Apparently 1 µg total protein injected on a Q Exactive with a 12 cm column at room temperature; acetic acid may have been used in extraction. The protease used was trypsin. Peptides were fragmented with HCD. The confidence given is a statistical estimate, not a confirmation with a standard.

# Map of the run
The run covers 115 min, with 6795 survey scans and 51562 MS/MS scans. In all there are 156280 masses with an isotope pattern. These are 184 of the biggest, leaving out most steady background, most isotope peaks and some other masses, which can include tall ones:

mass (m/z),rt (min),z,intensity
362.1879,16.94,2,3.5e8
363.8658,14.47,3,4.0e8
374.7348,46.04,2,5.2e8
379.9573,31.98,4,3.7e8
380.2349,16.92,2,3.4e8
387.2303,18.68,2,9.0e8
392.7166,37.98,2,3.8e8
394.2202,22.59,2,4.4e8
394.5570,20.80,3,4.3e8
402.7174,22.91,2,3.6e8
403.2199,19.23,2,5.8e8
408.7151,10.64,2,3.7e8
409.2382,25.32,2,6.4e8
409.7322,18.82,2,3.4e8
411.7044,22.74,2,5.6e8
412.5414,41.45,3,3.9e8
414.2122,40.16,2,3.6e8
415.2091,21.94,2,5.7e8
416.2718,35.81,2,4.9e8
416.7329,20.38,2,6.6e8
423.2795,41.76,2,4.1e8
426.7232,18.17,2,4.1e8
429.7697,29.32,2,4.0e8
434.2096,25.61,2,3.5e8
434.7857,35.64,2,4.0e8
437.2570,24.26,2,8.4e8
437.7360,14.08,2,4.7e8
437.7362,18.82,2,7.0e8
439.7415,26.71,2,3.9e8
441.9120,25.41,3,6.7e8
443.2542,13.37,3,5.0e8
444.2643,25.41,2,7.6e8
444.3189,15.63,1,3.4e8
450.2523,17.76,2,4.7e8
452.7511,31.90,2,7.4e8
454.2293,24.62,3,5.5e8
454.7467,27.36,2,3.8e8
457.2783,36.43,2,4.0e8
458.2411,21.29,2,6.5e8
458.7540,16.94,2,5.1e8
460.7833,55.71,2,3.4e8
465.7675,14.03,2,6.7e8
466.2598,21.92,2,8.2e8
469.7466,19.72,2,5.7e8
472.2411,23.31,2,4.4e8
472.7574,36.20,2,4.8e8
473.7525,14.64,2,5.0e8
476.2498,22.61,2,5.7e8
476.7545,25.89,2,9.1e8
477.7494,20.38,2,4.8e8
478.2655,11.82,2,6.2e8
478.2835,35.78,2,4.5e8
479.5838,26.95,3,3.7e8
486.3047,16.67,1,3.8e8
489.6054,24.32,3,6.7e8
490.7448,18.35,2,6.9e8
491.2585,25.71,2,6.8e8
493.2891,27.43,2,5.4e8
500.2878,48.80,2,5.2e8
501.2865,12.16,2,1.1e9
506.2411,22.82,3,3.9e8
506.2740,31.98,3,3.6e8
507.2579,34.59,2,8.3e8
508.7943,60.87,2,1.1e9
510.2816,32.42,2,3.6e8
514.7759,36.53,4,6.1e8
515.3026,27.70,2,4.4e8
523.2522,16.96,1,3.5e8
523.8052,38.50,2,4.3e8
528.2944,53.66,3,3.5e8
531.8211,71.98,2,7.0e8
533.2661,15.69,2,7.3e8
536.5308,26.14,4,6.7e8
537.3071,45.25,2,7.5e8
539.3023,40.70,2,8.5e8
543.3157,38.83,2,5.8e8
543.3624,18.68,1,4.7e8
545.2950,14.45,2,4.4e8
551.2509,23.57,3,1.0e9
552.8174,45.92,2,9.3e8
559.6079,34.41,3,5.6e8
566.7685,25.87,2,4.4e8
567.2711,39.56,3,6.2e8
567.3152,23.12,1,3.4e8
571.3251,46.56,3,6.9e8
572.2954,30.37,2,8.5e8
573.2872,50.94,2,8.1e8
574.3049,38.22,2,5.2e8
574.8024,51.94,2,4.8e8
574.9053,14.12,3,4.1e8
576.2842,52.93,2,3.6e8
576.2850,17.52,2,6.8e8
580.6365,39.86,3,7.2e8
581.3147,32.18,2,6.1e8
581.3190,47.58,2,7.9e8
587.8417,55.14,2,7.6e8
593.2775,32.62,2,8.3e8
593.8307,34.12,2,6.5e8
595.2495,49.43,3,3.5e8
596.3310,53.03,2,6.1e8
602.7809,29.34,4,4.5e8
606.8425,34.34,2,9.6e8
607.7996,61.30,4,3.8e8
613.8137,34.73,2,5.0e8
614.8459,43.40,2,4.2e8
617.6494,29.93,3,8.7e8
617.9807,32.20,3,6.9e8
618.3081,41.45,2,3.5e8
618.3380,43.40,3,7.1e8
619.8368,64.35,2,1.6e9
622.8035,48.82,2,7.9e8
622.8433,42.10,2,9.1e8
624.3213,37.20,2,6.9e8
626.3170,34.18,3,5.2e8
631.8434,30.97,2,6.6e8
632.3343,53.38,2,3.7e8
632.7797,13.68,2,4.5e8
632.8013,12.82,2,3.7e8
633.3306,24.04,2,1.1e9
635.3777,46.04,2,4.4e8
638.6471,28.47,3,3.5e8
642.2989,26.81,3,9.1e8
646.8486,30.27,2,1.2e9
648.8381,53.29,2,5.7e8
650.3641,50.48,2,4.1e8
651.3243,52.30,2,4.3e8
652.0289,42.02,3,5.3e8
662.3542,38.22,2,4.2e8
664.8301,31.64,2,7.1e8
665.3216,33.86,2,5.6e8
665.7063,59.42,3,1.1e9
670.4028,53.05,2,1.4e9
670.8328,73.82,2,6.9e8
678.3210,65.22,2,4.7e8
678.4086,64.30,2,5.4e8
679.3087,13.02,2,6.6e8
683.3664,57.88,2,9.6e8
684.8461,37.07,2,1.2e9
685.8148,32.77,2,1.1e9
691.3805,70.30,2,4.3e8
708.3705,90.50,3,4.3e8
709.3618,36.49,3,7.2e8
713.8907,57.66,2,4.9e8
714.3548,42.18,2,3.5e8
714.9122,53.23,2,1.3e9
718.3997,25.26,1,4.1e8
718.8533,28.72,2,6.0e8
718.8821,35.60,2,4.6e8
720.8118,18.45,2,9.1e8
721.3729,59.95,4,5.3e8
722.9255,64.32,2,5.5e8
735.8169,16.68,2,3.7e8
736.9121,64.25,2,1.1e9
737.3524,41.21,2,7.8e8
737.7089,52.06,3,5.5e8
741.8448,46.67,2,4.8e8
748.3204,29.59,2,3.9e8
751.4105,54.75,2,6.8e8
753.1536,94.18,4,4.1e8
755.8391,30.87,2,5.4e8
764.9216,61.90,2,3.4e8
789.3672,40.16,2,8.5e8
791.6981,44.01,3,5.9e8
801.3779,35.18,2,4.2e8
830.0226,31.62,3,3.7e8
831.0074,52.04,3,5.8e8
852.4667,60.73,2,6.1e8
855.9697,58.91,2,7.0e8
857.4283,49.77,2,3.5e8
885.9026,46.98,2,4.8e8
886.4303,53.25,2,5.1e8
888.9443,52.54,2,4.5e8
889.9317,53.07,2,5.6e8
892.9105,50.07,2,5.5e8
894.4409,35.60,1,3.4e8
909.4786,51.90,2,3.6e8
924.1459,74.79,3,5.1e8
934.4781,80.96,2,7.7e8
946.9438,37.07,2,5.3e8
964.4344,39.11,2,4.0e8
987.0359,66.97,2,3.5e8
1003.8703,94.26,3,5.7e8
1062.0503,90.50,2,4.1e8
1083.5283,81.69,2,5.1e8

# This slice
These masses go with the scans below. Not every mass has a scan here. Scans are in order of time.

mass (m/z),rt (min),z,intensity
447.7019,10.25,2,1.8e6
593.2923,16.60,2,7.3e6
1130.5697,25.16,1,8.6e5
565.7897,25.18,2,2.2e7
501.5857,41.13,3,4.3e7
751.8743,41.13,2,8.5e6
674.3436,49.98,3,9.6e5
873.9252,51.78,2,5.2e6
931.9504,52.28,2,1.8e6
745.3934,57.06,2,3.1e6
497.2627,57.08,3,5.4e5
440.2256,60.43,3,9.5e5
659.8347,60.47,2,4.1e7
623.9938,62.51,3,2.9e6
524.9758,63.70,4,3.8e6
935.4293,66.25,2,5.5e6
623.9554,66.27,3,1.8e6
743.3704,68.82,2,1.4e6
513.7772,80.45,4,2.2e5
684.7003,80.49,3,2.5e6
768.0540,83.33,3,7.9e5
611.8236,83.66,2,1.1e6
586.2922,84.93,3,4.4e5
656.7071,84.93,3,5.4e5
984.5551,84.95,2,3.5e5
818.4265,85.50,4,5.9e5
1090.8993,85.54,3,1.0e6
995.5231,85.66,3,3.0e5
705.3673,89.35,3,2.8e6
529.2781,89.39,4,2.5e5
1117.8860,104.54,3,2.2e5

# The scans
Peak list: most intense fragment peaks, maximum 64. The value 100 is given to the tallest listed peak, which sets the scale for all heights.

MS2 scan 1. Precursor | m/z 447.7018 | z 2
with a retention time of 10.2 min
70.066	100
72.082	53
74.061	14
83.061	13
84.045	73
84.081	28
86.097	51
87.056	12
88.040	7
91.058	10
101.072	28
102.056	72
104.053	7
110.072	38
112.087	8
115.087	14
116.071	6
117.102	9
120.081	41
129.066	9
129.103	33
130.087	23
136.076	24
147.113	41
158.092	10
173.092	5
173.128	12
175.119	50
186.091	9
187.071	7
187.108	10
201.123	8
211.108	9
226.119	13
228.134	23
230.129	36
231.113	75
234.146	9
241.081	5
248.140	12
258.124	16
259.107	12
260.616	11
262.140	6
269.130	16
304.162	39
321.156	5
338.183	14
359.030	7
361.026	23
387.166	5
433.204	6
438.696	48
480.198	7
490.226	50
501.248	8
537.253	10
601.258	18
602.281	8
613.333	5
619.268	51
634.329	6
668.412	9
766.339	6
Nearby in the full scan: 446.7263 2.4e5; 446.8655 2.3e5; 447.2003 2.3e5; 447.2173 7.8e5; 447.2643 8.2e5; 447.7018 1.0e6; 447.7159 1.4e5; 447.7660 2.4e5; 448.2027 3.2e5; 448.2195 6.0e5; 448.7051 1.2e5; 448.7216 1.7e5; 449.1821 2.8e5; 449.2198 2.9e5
Assigned peaks:
175.119 y1 +R
304.162 y2 +E
433.204 y3 +E
490.226 y4 +G
619.268 y5 +E
766.339 y6 +F
158.092 y1-17
601.258 y5-18
258.124 b2-18
259.107 b2-17
387.166 b3-18
101.072 a1
248.140 a2
438.696 p-18(2+)
84.045 E-18 immonium
102.056 E immonium
112.087 R-17 immonium
120.081 F immonium
Top candidate: QFEGEER [almost certain]

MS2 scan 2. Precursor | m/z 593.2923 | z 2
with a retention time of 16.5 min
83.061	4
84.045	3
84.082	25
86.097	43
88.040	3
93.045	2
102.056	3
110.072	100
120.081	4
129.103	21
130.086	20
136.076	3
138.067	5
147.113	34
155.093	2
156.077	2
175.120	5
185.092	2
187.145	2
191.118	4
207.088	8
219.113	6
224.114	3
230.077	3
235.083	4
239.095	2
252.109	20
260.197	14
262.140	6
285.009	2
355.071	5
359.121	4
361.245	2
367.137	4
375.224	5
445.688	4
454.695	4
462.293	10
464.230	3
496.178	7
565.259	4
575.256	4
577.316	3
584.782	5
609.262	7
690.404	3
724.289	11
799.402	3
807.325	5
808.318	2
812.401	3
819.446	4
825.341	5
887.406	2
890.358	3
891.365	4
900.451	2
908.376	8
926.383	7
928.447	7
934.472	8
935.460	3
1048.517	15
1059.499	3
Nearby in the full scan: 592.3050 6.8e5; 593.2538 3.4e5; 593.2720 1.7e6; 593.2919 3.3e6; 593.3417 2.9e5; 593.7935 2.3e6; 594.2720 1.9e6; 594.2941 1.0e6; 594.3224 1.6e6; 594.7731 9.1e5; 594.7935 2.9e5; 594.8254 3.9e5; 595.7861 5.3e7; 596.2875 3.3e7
Assigned peaks:
147.113 y1 +K
260.197 y2 +I
361.245 y3 +T
462.293 y4 +T
577.316 y5 +D
690.404 y6 +L
819.446 y7 +E
934.472 y8 +D
1048.517 y9 +N
252.109 b2 +HN
367.137 b3 +D
496.178 b4 +E
609.262 b5 +L
724.289 b6 +D
825.341 b7 +T
926.383 b8 +T
129.103 y1-18
130.086 y1-17
235.083 b2-17
807.325 b7-18
808.318 b7-17
908.376 b8-18
454.695 b8-18(2+)
224.114 a2
584.782 p-17(2+)
230.077 int. ND
359.121 int. NDE
84.045 E-18 immonium
84.082 K-17 immonium
86.097 L/I immonium
88.040 D immonium
102.056 E immonium
110.072 H immonium
Top candidate: HNDELDTTIK [almost certain]

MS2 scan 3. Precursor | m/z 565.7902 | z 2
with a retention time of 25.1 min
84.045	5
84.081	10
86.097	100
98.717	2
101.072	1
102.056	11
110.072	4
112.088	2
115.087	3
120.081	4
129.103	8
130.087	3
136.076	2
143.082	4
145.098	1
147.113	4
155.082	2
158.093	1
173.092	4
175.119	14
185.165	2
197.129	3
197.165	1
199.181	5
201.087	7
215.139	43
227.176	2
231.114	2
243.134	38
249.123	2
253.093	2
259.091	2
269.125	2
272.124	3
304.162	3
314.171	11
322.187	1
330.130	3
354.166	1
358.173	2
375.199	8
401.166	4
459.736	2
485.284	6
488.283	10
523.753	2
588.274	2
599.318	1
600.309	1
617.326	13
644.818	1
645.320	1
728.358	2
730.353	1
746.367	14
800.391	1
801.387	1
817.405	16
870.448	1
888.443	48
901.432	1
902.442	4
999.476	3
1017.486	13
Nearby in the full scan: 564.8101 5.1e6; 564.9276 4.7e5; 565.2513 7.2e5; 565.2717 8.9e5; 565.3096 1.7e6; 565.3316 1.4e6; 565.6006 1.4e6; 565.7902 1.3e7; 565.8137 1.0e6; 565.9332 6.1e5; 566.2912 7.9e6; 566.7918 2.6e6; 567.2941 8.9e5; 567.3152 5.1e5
Assigned peaks:
175.119 y1 +R
304.162 y2 +E
375.199 y3 +A
488.283 y4 +I
617.326 y5 +E
746.367 y6 +E
817.405 y7 +A
888.443 y8 +A
1017.486 y9 +E
243.134 b2 +IE
314.171 b3 +A
158.093 y1-17
358.173 y3-17
599.318 y5-18
728.358 y6-18
999.476 y9-18
215.139 a2
115.087 int. AA-28
143.082 int. AA
173.092 int. EA-28
201.087 int. EA
259.091 int. EE
272.124 int. EAA
330.130 int. AEE
401.166 int. EAAE
84.045 E-18 immonium
86.097 L/I immonium
102.056 E immonium
112.088 R-17 immonium
Top candidate: IEAAEEIAER [almost certain]
Likely also present: LLTAEDPNVR, charge 2, m/z 564.31; its peaks: b2 227.176, y4 485.284, y5 600.309, y7 800.391, y8 901.432

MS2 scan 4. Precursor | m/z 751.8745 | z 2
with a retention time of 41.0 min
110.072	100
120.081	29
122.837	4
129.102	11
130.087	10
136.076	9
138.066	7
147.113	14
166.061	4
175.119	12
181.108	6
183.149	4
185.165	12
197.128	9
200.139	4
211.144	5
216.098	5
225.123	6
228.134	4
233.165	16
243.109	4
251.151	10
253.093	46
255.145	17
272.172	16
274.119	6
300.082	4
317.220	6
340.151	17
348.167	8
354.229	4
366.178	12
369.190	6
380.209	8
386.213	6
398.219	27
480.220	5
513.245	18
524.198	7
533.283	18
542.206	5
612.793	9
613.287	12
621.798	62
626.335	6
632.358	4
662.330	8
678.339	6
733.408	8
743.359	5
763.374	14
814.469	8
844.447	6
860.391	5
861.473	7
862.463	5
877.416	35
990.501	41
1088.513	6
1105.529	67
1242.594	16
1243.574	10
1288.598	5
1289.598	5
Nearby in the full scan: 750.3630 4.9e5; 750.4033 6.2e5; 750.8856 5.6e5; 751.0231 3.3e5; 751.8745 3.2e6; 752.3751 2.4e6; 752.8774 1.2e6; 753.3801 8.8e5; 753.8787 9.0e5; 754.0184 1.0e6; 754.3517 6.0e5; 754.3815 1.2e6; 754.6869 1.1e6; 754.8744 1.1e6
Assigned peaks:
175.119 y1 +R
272.172 y2 +P
386.213 y3 +N
533.283 y4 +F
662.330 y5 +E
763.374 y6 +T
877.416 y7 +N
990.501 y8 +L
1105.529 y9 +D
1242.594 y10 +H
621.798 y10(2+)
678.339 y11(2+) +L
398.219 b3 +FLH
513.245 b4 +D
626.335 b5 +L
255.145 y2-17
369.190 y3-17
860.391 y7-17
612.793 y10-18(2+)
613.287 y10-17(2+)
380.209 b3-18
233.165 a2
743.359 p-17(2+)
200.139 int. LN-28
216.098 int. NT
228.134 int. LN
251.151 int. LH
253.093 int. HD
366.178 int. LHD
480.220 int. HDLN
110.072 H immonium
120.081 F immonium
Top candidate: FLHDLNTEFNPR [almost certain]

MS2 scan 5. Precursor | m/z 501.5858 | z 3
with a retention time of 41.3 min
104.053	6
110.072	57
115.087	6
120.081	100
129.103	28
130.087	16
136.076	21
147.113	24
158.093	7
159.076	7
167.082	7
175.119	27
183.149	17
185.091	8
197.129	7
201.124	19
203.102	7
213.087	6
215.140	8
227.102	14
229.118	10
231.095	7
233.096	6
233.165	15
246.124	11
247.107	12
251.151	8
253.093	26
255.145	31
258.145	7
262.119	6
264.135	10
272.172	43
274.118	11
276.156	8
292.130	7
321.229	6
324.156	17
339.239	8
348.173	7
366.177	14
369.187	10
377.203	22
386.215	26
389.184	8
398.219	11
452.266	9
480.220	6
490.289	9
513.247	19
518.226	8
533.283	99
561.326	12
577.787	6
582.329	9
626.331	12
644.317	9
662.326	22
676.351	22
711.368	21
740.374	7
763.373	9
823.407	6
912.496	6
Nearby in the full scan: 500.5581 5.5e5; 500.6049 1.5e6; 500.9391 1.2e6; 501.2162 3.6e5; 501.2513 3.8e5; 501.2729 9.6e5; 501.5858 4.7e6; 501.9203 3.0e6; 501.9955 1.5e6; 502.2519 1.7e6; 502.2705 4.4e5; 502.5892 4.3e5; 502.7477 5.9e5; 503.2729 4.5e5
The same neutral mass as scan 4, at another charge and at about the same time. The peaks in common include scan 4's b4, b5, y1, y2, y3, y4, y5 and y6.
Assigned peaks:
175.119 y1 +R
272.172 y2 +P
386.215 y3 +N
533.283 y4 +F
662.326 y5 +E
763.373 y6 +T
398.219 b3 +FLH
513.247 b4 +D
626.331 b5 +L
740.374 b6 +N
158.093 y1-17
255.145 y2-17
369.187 y3-17
644.317 y5-18
823.407 b7-18
233.165 a2
201.124 int. DL-28
229.118 int. DL
251.151 int. LH
253.093 int. HD
262.119 int. FN
366.177 int. LHD
480.220 int. HDLN
110.072 H immonium
120.081 F immonium
Top candidate: FLHDLNTEFNPR [almost certain]
Likely also present: KPIQDELDAITEK, charge 3, m/z 500.60; its peaks: y1 147.113, y2 276.156, b3 339.239, y3 377.203, y4 490.289, y5 561.326, b5 582.329, y6 676.351, b6 711.368

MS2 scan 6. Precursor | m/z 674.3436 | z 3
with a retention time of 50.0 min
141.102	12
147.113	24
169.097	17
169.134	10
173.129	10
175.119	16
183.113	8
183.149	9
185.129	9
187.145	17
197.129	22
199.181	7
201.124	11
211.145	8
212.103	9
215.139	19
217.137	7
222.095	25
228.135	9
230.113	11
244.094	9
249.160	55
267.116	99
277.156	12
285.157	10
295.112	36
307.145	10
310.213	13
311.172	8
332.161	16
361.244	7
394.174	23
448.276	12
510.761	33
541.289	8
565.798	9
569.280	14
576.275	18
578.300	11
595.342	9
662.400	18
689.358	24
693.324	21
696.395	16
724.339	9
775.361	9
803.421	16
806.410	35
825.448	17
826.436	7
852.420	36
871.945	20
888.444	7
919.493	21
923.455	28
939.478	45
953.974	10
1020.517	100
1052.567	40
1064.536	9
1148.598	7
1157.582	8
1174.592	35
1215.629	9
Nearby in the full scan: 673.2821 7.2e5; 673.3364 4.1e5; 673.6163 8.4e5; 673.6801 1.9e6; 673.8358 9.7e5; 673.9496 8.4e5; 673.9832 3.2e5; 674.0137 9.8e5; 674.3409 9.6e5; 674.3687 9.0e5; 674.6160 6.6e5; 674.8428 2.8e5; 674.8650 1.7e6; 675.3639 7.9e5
Assigned peaks: no assignments
Top candidate: none found

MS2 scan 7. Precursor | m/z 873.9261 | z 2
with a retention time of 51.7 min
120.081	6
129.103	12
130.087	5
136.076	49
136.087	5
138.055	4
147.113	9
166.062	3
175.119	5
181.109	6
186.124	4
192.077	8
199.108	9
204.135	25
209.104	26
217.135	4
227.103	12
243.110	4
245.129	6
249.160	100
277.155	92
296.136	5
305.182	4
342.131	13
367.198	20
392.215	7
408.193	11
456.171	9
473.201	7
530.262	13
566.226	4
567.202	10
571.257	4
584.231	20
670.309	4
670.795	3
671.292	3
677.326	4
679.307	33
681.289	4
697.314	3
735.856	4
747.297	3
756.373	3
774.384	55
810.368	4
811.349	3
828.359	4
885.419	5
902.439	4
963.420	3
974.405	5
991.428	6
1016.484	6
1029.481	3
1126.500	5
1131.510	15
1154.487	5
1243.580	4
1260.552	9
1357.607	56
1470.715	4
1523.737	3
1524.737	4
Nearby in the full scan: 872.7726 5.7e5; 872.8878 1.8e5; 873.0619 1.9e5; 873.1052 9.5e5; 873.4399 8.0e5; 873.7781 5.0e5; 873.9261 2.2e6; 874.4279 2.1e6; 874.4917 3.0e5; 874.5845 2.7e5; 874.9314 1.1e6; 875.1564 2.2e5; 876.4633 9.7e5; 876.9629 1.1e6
Assigned peaks:
147.113 y1 +K
204.135 y2 +G
367.198 y3 +Y
530.262 y4 +Y
677.326 y5 +F
774.384 y6 +P
902.439 y7 +Q
1016.484 y8 +N
1131.510 y9 +D
1260.552 y10 +E
1357.607 y11 +P
679.307 y11(2+)
735.856 y12(2+) +I
277.155 b2 +IY
129.103 y1-18
130.087 y1-17
186.124 y2-18
885.419 y7-17
670.309 y11-18(2+)
670.795 y11-17(2+)
249.160 a2
199.108 int. PE-28
217.135 int. PF-28
227.103 int. PE
243.110 int. NQ
245.129 int. PF
342.131 int. PED
408.193 int. PFY
456.171 int. PEDN
571.257 int. PFYY
584.231 int. PEDNQ
681.289 int. PEDNQP
120.081 F immonium
136.076 Y immonium
671.292 y11-17(2+) M+1
Top candidate: IYIPEDNQPFYYGK [almost certain]

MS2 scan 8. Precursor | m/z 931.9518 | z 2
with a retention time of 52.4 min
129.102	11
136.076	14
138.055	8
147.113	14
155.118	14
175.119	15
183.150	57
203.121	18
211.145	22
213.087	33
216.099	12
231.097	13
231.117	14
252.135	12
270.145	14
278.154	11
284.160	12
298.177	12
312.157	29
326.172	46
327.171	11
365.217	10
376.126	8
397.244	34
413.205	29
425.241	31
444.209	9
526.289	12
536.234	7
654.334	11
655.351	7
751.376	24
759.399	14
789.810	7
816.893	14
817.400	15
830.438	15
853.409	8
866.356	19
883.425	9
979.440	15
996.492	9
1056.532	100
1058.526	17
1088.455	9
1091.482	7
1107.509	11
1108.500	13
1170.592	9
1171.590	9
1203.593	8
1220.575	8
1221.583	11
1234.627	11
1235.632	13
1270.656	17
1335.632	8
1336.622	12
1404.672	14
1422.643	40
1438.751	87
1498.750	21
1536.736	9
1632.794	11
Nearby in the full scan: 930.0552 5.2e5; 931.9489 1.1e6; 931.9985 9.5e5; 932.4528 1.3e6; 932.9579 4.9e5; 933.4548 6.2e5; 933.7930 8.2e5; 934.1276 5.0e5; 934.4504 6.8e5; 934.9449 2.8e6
Assigned peaks:
147.113 y1 +K
278.154 y2 +M
536.234 y4 +EE
866.356 y7 +NDT
979.440 y8 +I
1107.509 y9 +Q
1220.575 y10 +L
1422.643 y12 +SD
1632.794 y14 +PI
816.893 y14(2+)
231.117 b2 +VM
129.102 y1-18
203.121 a2
817.400 y14(2+) M+1
1221.583 y10 M+1
Top candidate: VMPISDLQINDTEEMK [almost certain]

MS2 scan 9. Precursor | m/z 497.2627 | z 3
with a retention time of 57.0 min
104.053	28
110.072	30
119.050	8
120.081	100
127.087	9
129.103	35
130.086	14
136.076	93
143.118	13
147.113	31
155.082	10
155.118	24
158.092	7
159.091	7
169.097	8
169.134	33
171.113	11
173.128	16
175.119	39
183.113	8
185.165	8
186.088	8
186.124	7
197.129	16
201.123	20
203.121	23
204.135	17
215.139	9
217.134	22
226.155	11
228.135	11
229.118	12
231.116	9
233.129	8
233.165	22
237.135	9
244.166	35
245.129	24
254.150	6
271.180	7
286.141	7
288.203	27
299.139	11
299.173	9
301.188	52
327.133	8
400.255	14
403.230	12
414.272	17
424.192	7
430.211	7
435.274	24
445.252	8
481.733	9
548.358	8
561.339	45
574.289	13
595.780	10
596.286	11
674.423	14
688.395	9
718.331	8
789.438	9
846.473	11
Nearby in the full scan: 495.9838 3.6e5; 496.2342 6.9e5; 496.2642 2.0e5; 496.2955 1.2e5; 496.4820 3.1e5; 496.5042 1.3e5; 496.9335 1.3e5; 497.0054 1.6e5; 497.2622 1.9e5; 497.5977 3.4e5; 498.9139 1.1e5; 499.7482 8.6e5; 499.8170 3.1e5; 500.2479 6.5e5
Assigned peaks:
147.113 y1 +K
244.166 y2 +P
301.188 y3 +G
414.272 y4 +I
561.339 y5 +F
674.423 y6 +I
846.473 y8 +GD
231.116 b2 +VM
129.103 y1-18
130.086 y1-17
226.155 y2-18
203.121 a2
186.088 int. AGG
228.135 int. GGL
286.141 int. GLD
299.173 int. AGGL
104.053 M immonium
120.081 F immonium
Top candidate: VMAGGLDGDIFIGPK [almost certain]

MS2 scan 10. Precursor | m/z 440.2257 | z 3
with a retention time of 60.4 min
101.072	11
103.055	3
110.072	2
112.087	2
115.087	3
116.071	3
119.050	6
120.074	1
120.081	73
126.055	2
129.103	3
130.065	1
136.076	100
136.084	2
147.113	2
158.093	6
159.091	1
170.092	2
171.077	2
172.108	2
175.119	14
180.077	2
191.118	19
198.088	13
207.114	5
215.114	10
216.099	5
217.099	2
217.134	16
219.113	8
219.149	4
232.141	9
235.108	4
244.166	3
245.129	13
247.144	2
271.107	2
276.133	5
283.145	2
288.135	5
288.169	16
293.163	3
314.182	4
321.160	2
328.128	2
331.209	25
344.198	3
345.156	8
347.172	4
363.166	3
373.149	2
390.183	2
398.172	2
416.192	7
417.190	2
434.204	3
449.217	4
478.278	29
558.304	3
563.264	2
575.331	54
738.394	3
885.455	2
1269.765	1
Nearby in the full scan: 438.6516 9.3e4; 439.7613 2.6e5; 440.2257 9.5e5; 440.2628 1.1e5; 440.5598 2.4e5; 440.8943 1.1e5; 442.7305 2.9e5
Assigned peaks:
175.119 y1 +R
232.141 y2 +G
331.209 y3 +V
478.278 y4 +F
575.331 y5 +P
288.169 y5(2+)
738.394 y6 +Y
885.455 y7 +F
219.113 b2 +AF
347.172 b3 +Q
434.204 b4 +S
158.093 y1-17
215.114 y2-17
314.182 y3-17
558.304 y5-17
416.192 b4-18
563.264 b5-18
191.118 a2
198.088 int. QS-18
207.114 int. SF-28
216.099 int. QS
217.099 int. SF-18
217.134 int. PF-28
219.149 int. FV-28
235.108 int. SF
245.129 int. PF
247.144 int. FV
276.133 int. FQ
344.198 int. PFV
345.156 int. FQS-18
363.166 int. FQS
398.172 int. SFY
101.072 Q immonium
112.087 R-17 immonium
120.081 F immonium
136.076 Y immonium
Top candidate: AFQSFYPFVGR [almost certain]

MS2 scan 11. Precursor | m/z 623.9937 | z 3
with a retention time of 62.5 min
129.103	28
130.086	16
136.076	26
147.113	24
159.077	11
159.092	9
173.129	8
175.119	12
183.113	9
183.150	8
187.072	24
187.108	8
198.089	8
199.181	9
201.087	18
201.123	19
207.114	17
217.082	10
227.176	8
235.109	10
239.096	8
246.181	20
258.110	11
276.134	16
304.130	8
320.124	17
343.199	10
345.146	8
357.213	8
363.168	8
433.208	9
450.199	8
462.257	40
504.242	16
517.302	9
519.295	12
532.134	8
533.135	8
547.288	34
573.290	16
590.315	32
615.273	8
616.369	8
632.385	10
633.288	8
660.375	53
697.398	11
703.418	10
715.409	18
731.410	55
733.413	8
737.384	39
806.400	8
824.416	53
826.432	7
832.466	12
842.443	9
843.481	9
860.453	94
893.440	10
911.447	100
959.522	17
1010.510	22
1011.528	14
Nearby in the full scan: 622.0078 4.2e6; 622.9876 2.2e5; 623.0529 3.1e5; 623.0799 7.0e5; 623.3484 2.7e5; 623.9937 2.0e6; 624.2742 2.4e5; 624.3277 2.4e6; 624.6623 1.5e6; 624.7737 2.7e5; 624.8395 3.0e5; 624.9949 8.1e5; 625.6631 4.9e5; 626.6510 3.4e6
Assigned peaks:
147.113 y1 +K
246.181 y2 +V
462.257 y4 +SE
590.315 y5 +Q
737.384 y6 +F
824.416 y7 +S
911.447 y8 +S
1010.510 y9 +V
343.199 b3 +KVD
547.288 b5 +GF
660.375 b6 +L
731.410 b7 +A
860.453 b8 +E
959.522 b9 +V
129.103 y1-18
130.086 y1-17
357.213 y3-18
573.290 y5-17
806.400 y7-18
893.440 y8-18
842.443 b8-18
519.295 a5
703.418 a7
187.108 int. VS
201.087 int. AE
207.114 int. SF-28
217.082 int. SE
235.109 int. SF
276.134 int. FQ
320.124 int. DGF
363.168 int. SFQ
433.208 int. DGFL
450.199 int. SSFQ
Top candidate: KVDGFLAEVSSFQSEVK [almost certain]

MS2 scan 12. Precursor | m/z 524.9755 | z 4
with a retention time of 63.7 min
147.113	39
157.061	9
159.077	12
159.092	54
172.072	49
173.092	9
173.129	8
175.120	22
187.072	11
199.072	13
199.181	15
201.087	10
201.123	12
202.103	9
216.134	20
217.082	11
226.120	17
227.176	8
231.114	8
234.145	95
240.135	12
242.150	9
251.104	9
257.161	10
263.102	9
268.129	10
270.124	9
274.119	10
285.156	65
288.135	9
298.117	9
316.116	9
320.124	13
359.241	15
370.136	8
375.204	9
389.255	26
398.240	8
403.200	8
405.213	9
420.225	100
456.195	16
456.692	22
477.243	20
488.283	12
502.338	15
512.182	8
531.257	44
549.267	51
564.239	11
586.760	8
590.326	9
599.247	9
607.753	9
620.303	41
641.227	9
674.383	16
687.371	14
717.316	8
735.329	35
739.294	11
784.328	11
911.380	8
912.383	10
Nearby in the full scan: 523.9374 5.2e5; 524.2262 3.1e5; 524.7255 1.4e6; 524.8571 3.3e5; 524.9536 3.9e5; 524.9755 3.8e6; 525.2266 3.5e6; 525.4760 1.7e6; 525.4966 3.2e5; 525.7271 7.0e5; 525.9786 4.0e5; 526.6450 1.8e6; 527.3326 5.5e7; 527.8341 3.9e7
Assigned peaks: no assignments
Top candidate: unassigned

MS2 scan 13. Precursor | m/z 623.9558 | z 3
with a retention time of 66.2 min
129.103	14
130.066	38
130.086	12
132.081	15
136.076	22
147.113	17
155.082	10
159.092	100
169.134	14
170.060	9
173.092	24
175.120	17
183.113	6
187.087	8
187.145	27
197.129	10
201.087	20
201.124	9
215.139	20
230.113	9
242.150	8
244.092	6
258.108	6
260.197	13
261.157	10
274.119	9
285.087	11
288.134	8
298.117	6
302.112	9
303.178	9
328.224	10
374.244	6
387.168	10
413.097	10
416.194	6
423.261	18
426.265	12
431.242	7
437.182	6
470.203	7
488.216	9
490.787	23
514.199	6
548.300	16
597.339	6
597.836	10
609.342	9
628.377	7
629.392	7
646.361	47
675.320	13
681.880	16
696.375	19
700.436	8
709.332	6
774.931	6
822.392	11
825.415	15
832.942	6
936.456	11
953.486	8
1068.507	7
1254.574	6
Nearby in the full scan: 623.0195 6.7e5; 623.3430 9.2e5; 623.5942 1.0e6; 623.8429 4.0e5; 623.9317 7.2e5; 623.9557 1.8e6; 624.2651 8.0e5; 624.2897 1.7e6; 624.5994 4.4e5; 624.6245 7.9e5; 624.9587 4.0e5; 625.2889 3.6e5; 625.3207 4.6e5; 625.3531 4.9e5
Assigned peaks:
147.113 y1 +K
260.197 y2 +L
423.261 y3 +Y
609.342 y4 +W
696.375 y5 +S
825.415 y6 +E
953.486 y7 +Q
1068.507 y8 +D
1254.574 y9 +W
201.087 b2 +AE
387.168 b3 +W
488.216 b4 +T
129.103 y1-18
130.086 y1-17
936.456 y7-17
470.203 b4-18
173.092 a2
416.194 int. WTQ
437.182 int. SWY
136.076 Y immonium
159.092 W immonium
Top candidate: AEWTQWDQESWYLK [almost certain]

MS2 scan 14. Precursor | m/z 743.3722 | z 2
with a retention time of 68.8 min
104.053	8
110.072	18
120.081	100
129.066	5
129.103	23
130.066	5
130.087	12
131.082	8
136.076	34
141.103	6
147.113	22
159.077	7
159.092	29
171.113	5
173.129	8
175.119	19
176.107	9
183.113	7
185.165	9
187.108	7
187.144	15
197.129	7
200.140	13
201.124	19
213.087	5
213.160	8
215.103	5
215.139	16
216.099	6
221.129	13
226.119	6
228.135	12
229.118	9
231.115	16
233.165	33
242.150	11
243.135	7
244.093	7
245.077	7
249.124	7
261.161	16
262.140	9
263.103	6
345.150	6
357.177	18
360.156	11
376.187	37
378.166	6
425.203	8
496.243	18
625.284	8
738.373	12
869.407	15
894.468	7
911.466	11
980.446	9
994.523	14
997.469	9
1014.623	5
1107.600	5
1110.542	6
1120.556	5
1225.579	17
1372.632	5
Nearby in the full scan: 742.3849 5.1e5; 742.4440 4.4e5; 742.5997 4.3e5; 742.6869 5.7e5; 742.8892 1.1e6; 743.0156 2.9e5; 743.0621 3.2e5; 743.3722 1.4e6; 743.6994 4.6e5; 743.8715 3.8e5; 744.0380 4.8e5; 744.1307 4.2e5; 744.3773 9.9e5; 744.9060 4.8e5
Assigned peaks:
147.113 y1 +K
262.140 y2 +D
425.203 y3 +Y
496.243 y4 +A
625.284 y5 +E
738.373 y6 +L
869.407 y7 +M
997.469 y8 +Q
1110.542 y9 +I
1225.579 y10 +D
261.161 b2 +IF
376.187 b3 +D
129.103 y1-18
130.087 y1-17
980.446 y8-17
233.165 a2
201.124 int. DI-28
215.139 int. LE-28
229.118 int. DI
242.150 int. IQ
243.135 int. LE
263.103 int. FD
357.177 int. DIQ
104.053 M immonium
120.081 F immonium
136.076 Y immonium
Top candidate: IFDIQMLEAYDK [almost certain]

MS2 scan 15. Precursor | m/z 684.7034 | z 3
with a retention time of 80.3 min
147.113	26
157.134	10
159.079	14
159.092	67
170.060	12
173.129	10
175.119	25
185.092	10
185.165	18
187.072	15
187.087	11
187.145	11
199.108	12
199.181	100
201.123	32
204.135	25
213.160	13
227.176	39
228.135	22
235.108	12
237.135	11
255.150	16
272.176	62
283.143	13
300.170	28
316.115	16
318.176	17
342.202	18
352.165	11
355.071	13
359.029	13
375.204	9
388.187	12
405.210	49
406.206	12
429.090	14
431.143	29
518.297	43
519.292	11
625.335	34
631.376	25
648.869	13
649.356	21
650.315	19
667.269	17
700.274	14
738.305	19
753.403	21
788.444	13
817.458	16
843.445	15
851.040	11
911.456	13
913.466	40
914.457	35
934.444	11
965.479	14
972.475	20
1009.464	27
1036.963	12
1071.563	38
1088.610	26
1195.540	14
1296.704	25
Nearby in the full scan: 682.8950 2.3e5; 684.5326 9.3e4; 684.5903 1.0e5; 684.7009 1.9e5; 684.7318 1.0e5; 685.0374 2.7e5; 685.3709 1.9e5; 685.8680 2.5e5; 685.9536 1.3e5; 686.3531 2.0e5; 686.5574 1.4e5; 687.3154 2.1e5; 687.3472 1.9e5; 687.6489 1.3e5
Assigned peaks:
147.113 y1 +K
204.135 y2 +G
318.176 y3 +N
405.210 y4 +S
518.297 y5 +L
631.376 y6 +I
817.458 y7 +W
1088.610 y10 +SLA
1296.704 y12 +HA
648.869 y12(2+)
913.466 y17(2+)
227.176 b2 +LL
342.202 b3 +D
300.170 y3-18
388.187 y4-17
199.181 a2
173.129 int. SL-28
187.072 int. DA
201.123 int. SL
237.135 int. VH
316.115 int. DAE
352.165 int. DVH
431.143 int. DAED
159.092 W immonium
Top candidate: LLDAEDVHASLAWILSNGK [highly likely]

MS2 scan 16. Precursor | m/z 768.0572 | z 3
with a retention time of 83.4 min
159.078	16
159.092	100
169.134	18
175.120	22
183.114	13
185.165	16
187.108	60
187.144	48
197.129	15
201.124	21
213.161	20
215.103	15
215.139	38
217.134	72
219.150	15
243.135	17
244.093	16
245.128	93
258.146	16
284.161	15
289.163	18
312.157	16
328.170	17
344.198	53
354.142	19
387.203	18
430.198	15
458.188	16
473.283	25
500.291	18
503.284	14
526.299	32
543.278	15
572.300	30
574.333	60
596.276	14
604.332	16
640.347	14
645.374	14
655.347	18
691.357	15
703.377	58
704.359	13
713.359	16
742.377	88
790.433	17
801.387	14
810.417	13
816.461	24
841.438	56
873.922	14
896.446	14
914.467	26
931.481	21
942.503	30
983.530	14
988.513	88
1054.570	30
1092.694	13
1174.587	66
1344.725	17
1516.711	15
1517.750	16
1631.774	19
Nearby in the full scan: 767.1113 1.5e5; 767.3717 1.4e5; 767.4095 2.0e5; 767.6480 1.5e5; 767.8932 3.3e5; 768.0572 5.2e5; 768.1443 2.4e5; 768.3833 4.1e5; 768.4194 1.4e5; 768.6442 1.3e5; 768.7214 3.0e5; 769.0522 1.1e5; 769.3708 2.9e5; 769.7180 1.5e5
Assigned peaks:
526.299 y4
655.347 y5 +E
328.170 y5(2+)
742.377 y6 +S
841.438 y7 +V
988.513 y8 +F
1174.587 y9 +W
1631.774 y14
215.103 b2 +DV
312.157 b3 +P
258.146 y2-18
187.108 a2
284.161 a3
344.198 int. VPF
354.142 int. SEH
159.092 W immonium
Top candidate: DVPFVIDGDGLWFVSEHIEK [highly likely]

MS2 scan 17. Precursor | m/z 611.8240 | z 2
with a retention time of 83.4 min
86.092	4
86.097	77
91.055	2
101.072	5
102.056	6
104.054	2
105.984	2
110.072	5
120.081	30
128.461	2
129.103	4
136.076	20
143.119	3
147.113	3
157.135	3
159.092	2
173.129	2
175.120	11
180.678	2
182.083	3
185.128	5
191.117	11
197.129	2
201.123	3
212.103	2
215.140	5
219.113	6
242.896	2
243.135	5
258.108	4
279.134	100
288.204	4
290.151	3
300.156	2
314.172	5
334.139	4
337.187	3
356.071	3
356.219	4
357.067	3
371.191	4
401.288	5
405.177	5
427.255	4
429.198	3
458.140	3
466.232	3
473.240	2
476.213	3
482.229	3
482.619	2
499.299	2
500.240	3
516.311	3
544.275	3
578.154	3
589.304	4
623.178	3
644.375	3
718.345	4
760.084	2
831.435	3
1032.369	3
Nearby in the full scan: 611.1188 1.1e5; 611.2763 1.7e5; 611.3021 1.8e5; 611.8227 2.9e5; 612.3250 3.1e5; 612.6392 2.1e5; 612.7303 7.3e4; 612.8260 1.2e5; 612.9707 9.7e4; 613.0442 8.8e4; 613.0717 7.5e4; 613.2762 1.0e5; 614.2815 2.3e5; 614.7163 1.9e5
Assigned peaks:
182.083 y1 +Y
279.134 y2 +P
219.113 b2 +AF
290.151 b3 +A
405.177 b4 +D
476.213 b5 +A
589.304 b6 +L
718.345 b7 +E
831.435 b8 +L
191.117 a2
157.135 int. AL-28
185.128 int. AL
215.140 int. LE-28
243.135 int. LE
258.108 int. ADA
300.156 int. DAL
314.172 int. ALE
334.139 int. FAD
356.219 int. LEL
371.191 int. ADAL
427.255 int. ALEL
429.198 int. DALE
86.097 L/I immonium
102.056 E immonium
120.081 F immonium
136.076 Y immonium
Top candidate: AFADALELIPY [almost certain]

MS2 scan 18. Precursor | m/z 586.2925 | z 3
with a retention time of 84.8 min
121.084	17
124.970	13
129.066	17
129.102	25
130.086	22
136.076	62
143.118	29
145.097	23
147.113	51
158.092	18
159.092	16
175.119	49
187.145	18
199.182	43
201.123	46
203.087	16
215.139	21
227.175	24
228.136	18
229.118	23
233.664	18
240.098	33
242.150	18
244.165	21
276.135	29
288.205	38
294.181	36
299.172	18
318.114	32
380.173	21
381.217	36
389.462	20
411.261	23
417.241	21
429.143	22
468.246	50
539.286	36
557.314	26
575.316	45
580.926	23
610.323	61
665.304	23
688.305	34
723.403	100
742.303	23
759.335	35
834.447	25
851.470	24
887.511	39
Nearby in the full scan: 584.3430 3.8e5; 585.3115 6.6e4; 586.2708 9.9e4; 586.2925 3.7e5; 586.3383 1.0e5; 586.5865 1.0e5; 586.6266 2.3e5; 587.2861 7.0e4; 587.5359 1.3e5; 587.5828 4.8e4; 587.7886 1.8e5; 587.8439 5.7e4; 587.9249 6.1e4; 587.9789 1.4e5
Assigned peaks:
147.113 y1 +K
294.181 y2 +F
381.217 y3 +S
468.246 y4 +S
539.286 y5 +A
610.323 y6 +A
723.403 y7 +L
851.470 y8 +Q
203.087 b2 +MA
318.114 b3 +D
688.305 b6 +LEQ
759.335 b7 +A
129.102 y1-18
130.086 y1-17
834.447 y8-17
742.303 b7-17
Top candidate: MADLEQAFQLAASSFK [almost certain]

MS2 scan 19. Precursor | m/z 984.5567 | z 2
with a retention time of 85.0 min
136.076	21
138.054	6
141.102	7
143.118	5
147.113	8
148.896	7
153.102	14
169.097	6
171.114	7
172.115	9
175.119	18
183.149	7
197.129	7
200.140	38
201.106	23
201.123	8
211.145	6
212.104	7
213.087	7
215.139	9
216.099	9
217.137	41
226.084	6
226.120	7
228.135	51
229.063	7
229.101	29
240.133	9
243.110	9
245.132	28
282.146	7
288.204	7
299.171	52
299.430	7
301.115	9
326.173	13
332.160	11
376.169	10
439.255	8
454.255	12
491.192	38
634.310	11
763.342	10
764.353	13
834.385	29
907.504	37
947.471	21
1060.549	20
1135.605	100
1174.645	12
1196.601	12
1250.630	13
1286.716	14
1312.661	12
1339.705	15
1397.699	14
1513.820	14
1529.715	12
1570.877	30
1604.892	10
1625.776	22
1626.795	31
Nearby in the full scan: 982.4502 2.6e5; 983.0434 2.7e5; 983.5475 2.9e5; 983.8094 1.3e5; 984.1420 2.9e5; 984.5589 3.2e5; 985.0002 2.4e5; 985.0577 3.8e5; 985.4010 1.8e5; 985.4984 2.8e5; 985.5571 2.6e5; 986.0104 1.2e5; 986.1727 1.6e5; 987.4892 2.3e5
Assigned peaks:
147.113 y1 +K
634.310 y5
763.342 y6 +E
834.385 y7 +A
947.471 y8 +L
1060.549 y9 +L
1286.716 y11 +LL
1513.820 y14 +GGL
1570.877 y15 +G
228.135 b2 +NI
299.171 b3 +A
282.146 b3-17
200.140 a2
Top candidate: NIAVGGGLLLLLAETQEEK [almost certain]
Likely also present: MIVPMFDPMPPLYYVR, charge 2, m/z 985.00; its peaks: y1 175.119, b2 245.132, y7 907.504, y9 1135.605, y10 1250.630, y11 1397.699, y13 1625.776

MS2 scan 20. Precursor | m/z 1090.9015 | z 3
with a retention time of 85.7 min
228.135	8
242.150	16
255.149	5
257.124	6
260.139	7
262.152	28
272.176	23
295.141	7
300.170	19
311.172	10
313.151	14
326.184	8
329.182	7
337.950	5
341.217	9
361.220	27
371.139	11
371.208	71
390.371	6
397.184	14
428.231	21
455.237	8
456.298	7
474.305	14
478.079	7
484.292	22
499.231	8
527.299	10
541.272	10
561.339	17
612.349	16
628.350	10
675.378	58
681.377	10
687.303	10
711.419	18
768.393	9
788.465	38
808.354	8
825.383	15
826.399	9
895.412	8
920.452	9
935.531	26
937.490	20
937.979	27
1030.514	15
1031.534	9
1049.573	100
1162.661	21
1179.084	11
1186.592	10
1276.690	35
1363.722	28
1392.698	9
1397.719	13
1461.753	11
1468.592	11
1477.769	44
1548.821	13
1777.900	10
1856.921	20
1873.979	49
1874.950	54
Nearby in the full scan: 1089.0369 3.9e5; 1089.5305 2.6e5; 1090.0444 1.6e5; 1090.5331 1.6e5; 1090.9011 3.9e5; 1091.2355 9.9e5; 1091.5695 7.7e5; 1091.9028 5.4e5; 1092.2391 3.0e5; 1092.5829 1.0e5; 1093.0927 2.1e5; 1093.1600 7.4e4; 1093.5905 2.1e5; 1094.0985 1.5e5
Assigned peaks:
262.152 y2 +SR
361.220 y3 +V
474.305 y4 +I
561.339 y5 +S
675.378 y6 +N
788.465 y7 +I
935.531 y8 +F
1049.573 y9 +N
1162.661 y10 +I
1276.690 y11 +N
1363.722 y12 +S
1477.769 y13 +N
1548.821 y14 +A
1873.979 y17 +PNN
937.490 y17(2+)
1030.514 y18(2+) +W
1186.592 y21(2+) +PTN
371.208 b3 +AIW
484.292 b4 +I
612.349 b5 +Q
711.419 b6 +V
1397.719 b12
456.298 y4-18
329.182 y6-18(2+)
1856.921 y17-17
228.135 int. QV
242.150 int. IQ
272.176 int. IW-28
295.141 int. PTN-18
300.170 int. IW
313.151 int. PTN
341.217 int. IQV
397.184 int. PNNA
428.231 int. WIQ
499.231 int. PTNW
527.299 int. WIQV
Top candidate: AIWIQVTSPTNWPNNANSNINFINSIVSR [almost certain]

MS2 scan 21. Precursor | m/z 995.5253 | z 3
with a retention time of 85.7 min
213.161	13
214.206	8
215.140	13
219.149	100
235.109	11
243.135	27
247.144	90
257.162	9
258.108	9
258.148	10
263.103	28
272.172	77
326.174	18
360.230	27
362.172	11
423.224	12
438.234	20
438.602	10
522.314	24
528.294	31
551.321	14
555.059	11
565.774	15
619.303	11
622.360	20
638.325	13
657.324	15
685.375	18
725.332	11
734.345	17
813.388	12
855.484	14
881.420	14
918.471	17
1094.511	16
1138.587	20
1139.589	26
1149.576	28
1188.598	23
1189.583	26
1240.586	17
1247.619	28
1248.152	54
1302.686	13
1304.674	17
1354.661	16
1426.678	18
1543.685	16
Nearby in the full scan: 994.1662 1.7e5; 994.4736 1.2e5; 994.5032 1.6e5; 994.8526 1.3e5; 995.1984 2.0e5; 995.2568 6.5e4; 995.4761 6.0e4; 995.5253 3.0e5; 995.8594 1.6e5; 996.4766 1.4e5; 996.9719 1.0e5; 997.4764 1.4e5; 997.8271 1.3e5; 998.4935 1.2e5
Assigned peaks:
438.234 y3 +YQK
551.321 y4 +L
622.360 y5 +A
1149.576 y20(2+)
1247.619 y22(2+) +PV
247.144 b2 +FV
360.230 b3 +L
1354.661 b24(2+)
257.162 y2-18
258.148 y2-17
219.149 a2
326.174 int. EPV
423.224 int. EPVP
Top candidate: FVLEPVPEVDHGVFYIGDAYIALYQK via the M+2 peak [highly likely]

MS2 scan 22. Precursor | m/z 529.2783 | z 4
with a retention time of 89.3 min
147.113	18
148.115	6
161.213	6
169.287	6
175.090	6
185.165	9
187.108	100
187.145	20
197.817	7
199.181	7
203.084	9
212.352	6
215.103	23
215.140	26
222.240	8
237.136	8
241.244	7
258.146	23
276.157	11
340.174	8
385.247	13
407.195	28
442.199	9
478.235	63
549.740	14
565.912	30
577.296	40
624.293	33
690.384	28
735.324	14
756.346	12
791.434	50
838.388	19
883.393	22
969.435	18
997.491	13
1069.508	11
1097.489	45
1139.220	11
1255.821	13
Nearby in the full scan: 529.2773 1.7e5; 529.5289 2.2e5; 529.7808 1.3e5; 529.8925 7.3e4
Assigned peaks:
147.113 y1 +K
276.157 y2 +E
407.195 y3 +M
478.235 y4 +A
577.296 y5 +V
690.384 y6 +L
791.434 y7 +T
215.103 b2 +DV
838.388 b7
969.435 b8 +M
1097.489 b9 +Q
258.146 y2-18
187.108 a2
175.090 int. AM-28
187.145 int. LT-28
203.084 int. AM
215.140 int. LT
385.247 int. TLVA
Top candidate: DVMQNHLMQILTLVAMEK [almost certain]

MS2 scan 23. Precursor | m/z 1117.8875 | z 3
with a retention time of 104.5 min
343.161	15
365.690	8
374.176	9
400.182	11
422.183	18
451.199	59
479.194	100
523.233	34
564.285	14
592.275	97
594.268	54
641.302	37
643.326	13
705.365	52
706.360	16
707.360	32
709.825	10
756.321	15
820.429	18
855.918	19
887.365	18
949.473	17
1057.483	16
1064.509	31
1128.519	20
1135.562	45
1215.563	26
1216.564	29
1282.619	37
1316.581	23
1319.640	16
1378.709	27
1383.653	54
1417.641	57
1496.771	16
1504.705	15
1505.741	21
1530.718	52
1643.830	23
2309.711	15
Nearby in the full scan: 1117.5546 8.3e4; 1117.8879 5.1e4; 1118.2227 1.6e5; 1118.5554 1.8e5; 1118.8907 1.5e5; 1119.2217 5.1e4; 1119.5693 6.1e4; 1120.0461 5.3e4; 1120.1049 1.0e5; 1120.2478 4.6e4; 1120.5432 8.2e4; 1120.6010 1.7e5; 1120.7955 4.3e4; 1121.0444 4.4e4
Assigned peaks:
422.183 y3 +C[Carbamidomethyl]SR
523.233 y4 +T
594.268 y5 +A
707.360 y6 +L
820.429 y7 +L
949.473 y8 +E
1064.509 y9 +D
1135.562 y10 +A
1282.619 y11 +F
1383.653 y12 +T
1496.771 y13 +L
1643.830 y14 +F
343.161 b3 +NDI
400.182 b4 +G
1215.563 y22-17(2+)
1319.640 y24-17(2+)
Top candidate: NDIGIIAAHGEQVADFGFLTFADELLATC[Carbamidomethyl]SR [highly likely]

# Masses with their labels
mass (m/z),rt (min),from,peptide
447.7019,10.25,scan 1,QFEGEER
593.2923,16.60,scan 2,HNDELDTTIK
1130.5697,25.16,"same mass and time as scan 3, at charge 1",IEAAEEIAER
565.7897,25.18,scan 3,IEAAEEIAER
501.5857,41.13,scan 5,FLHDLNTEFNPR
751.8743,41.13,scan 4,FLHDLNTEFNPR
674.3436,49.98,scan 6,unknown
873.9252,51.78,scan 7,IYIPEDNQPFYYGK
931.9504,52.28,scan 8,VMPISDLQINDTEEMK
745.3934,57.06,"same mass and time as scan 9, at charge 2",VMAGGLDGDIFIGPK
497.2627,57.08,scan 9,VMAGGLDGDIFIGPK
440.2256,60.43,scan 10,AFQSFYPFVGR
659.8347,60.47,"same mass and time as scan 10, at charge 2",AFQSFYPFVGR
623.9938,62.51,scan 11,KVDGFLAEVSSFQSEVK
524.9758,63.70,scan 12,unknown
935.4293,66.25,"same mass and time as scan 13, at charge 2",AEWTQWDQESWYLK
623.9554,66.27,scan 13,AEWTQWDQESWYLK
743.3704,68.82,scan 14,IFDIQMLEAYDK
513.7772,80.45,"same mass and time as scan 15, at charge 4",LLDAEDVHASLAWILSNGK
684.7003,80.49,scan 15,LLDAEDVHASLAWILSNGK
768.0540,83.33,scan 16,DVPFVIDGDGLWFVSEHIEK
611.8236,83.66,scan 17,AFADALELIPY
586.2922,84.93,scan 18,MADLEQAFQLAASSFK
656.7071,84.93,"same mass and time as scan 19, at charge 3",NIAVGGGLLLLLAETQEEK
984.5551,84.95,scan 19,NIAVGGGLLLLLAETQEEK
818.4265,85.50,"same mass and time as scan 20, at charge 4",AIWIQVTSPTNWPNNANSNINFINSIVSR
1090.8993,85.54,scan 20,AIWIQVTSPTNWPNNANSNINFINSIVSR
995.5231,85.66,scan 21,FVLEPVPEVDHGVFYIGDAYIALYQK via the M+2 peak
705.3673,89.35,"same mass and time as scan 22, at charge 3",DVMQNHLMQILTLVAMEK
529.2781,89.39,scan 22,DVMQNHLMQILTLVAMEK
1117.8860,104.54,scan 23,NDIGIIAAHGEQVADFGFLTFADELLATC[Carbamidomethyl]SR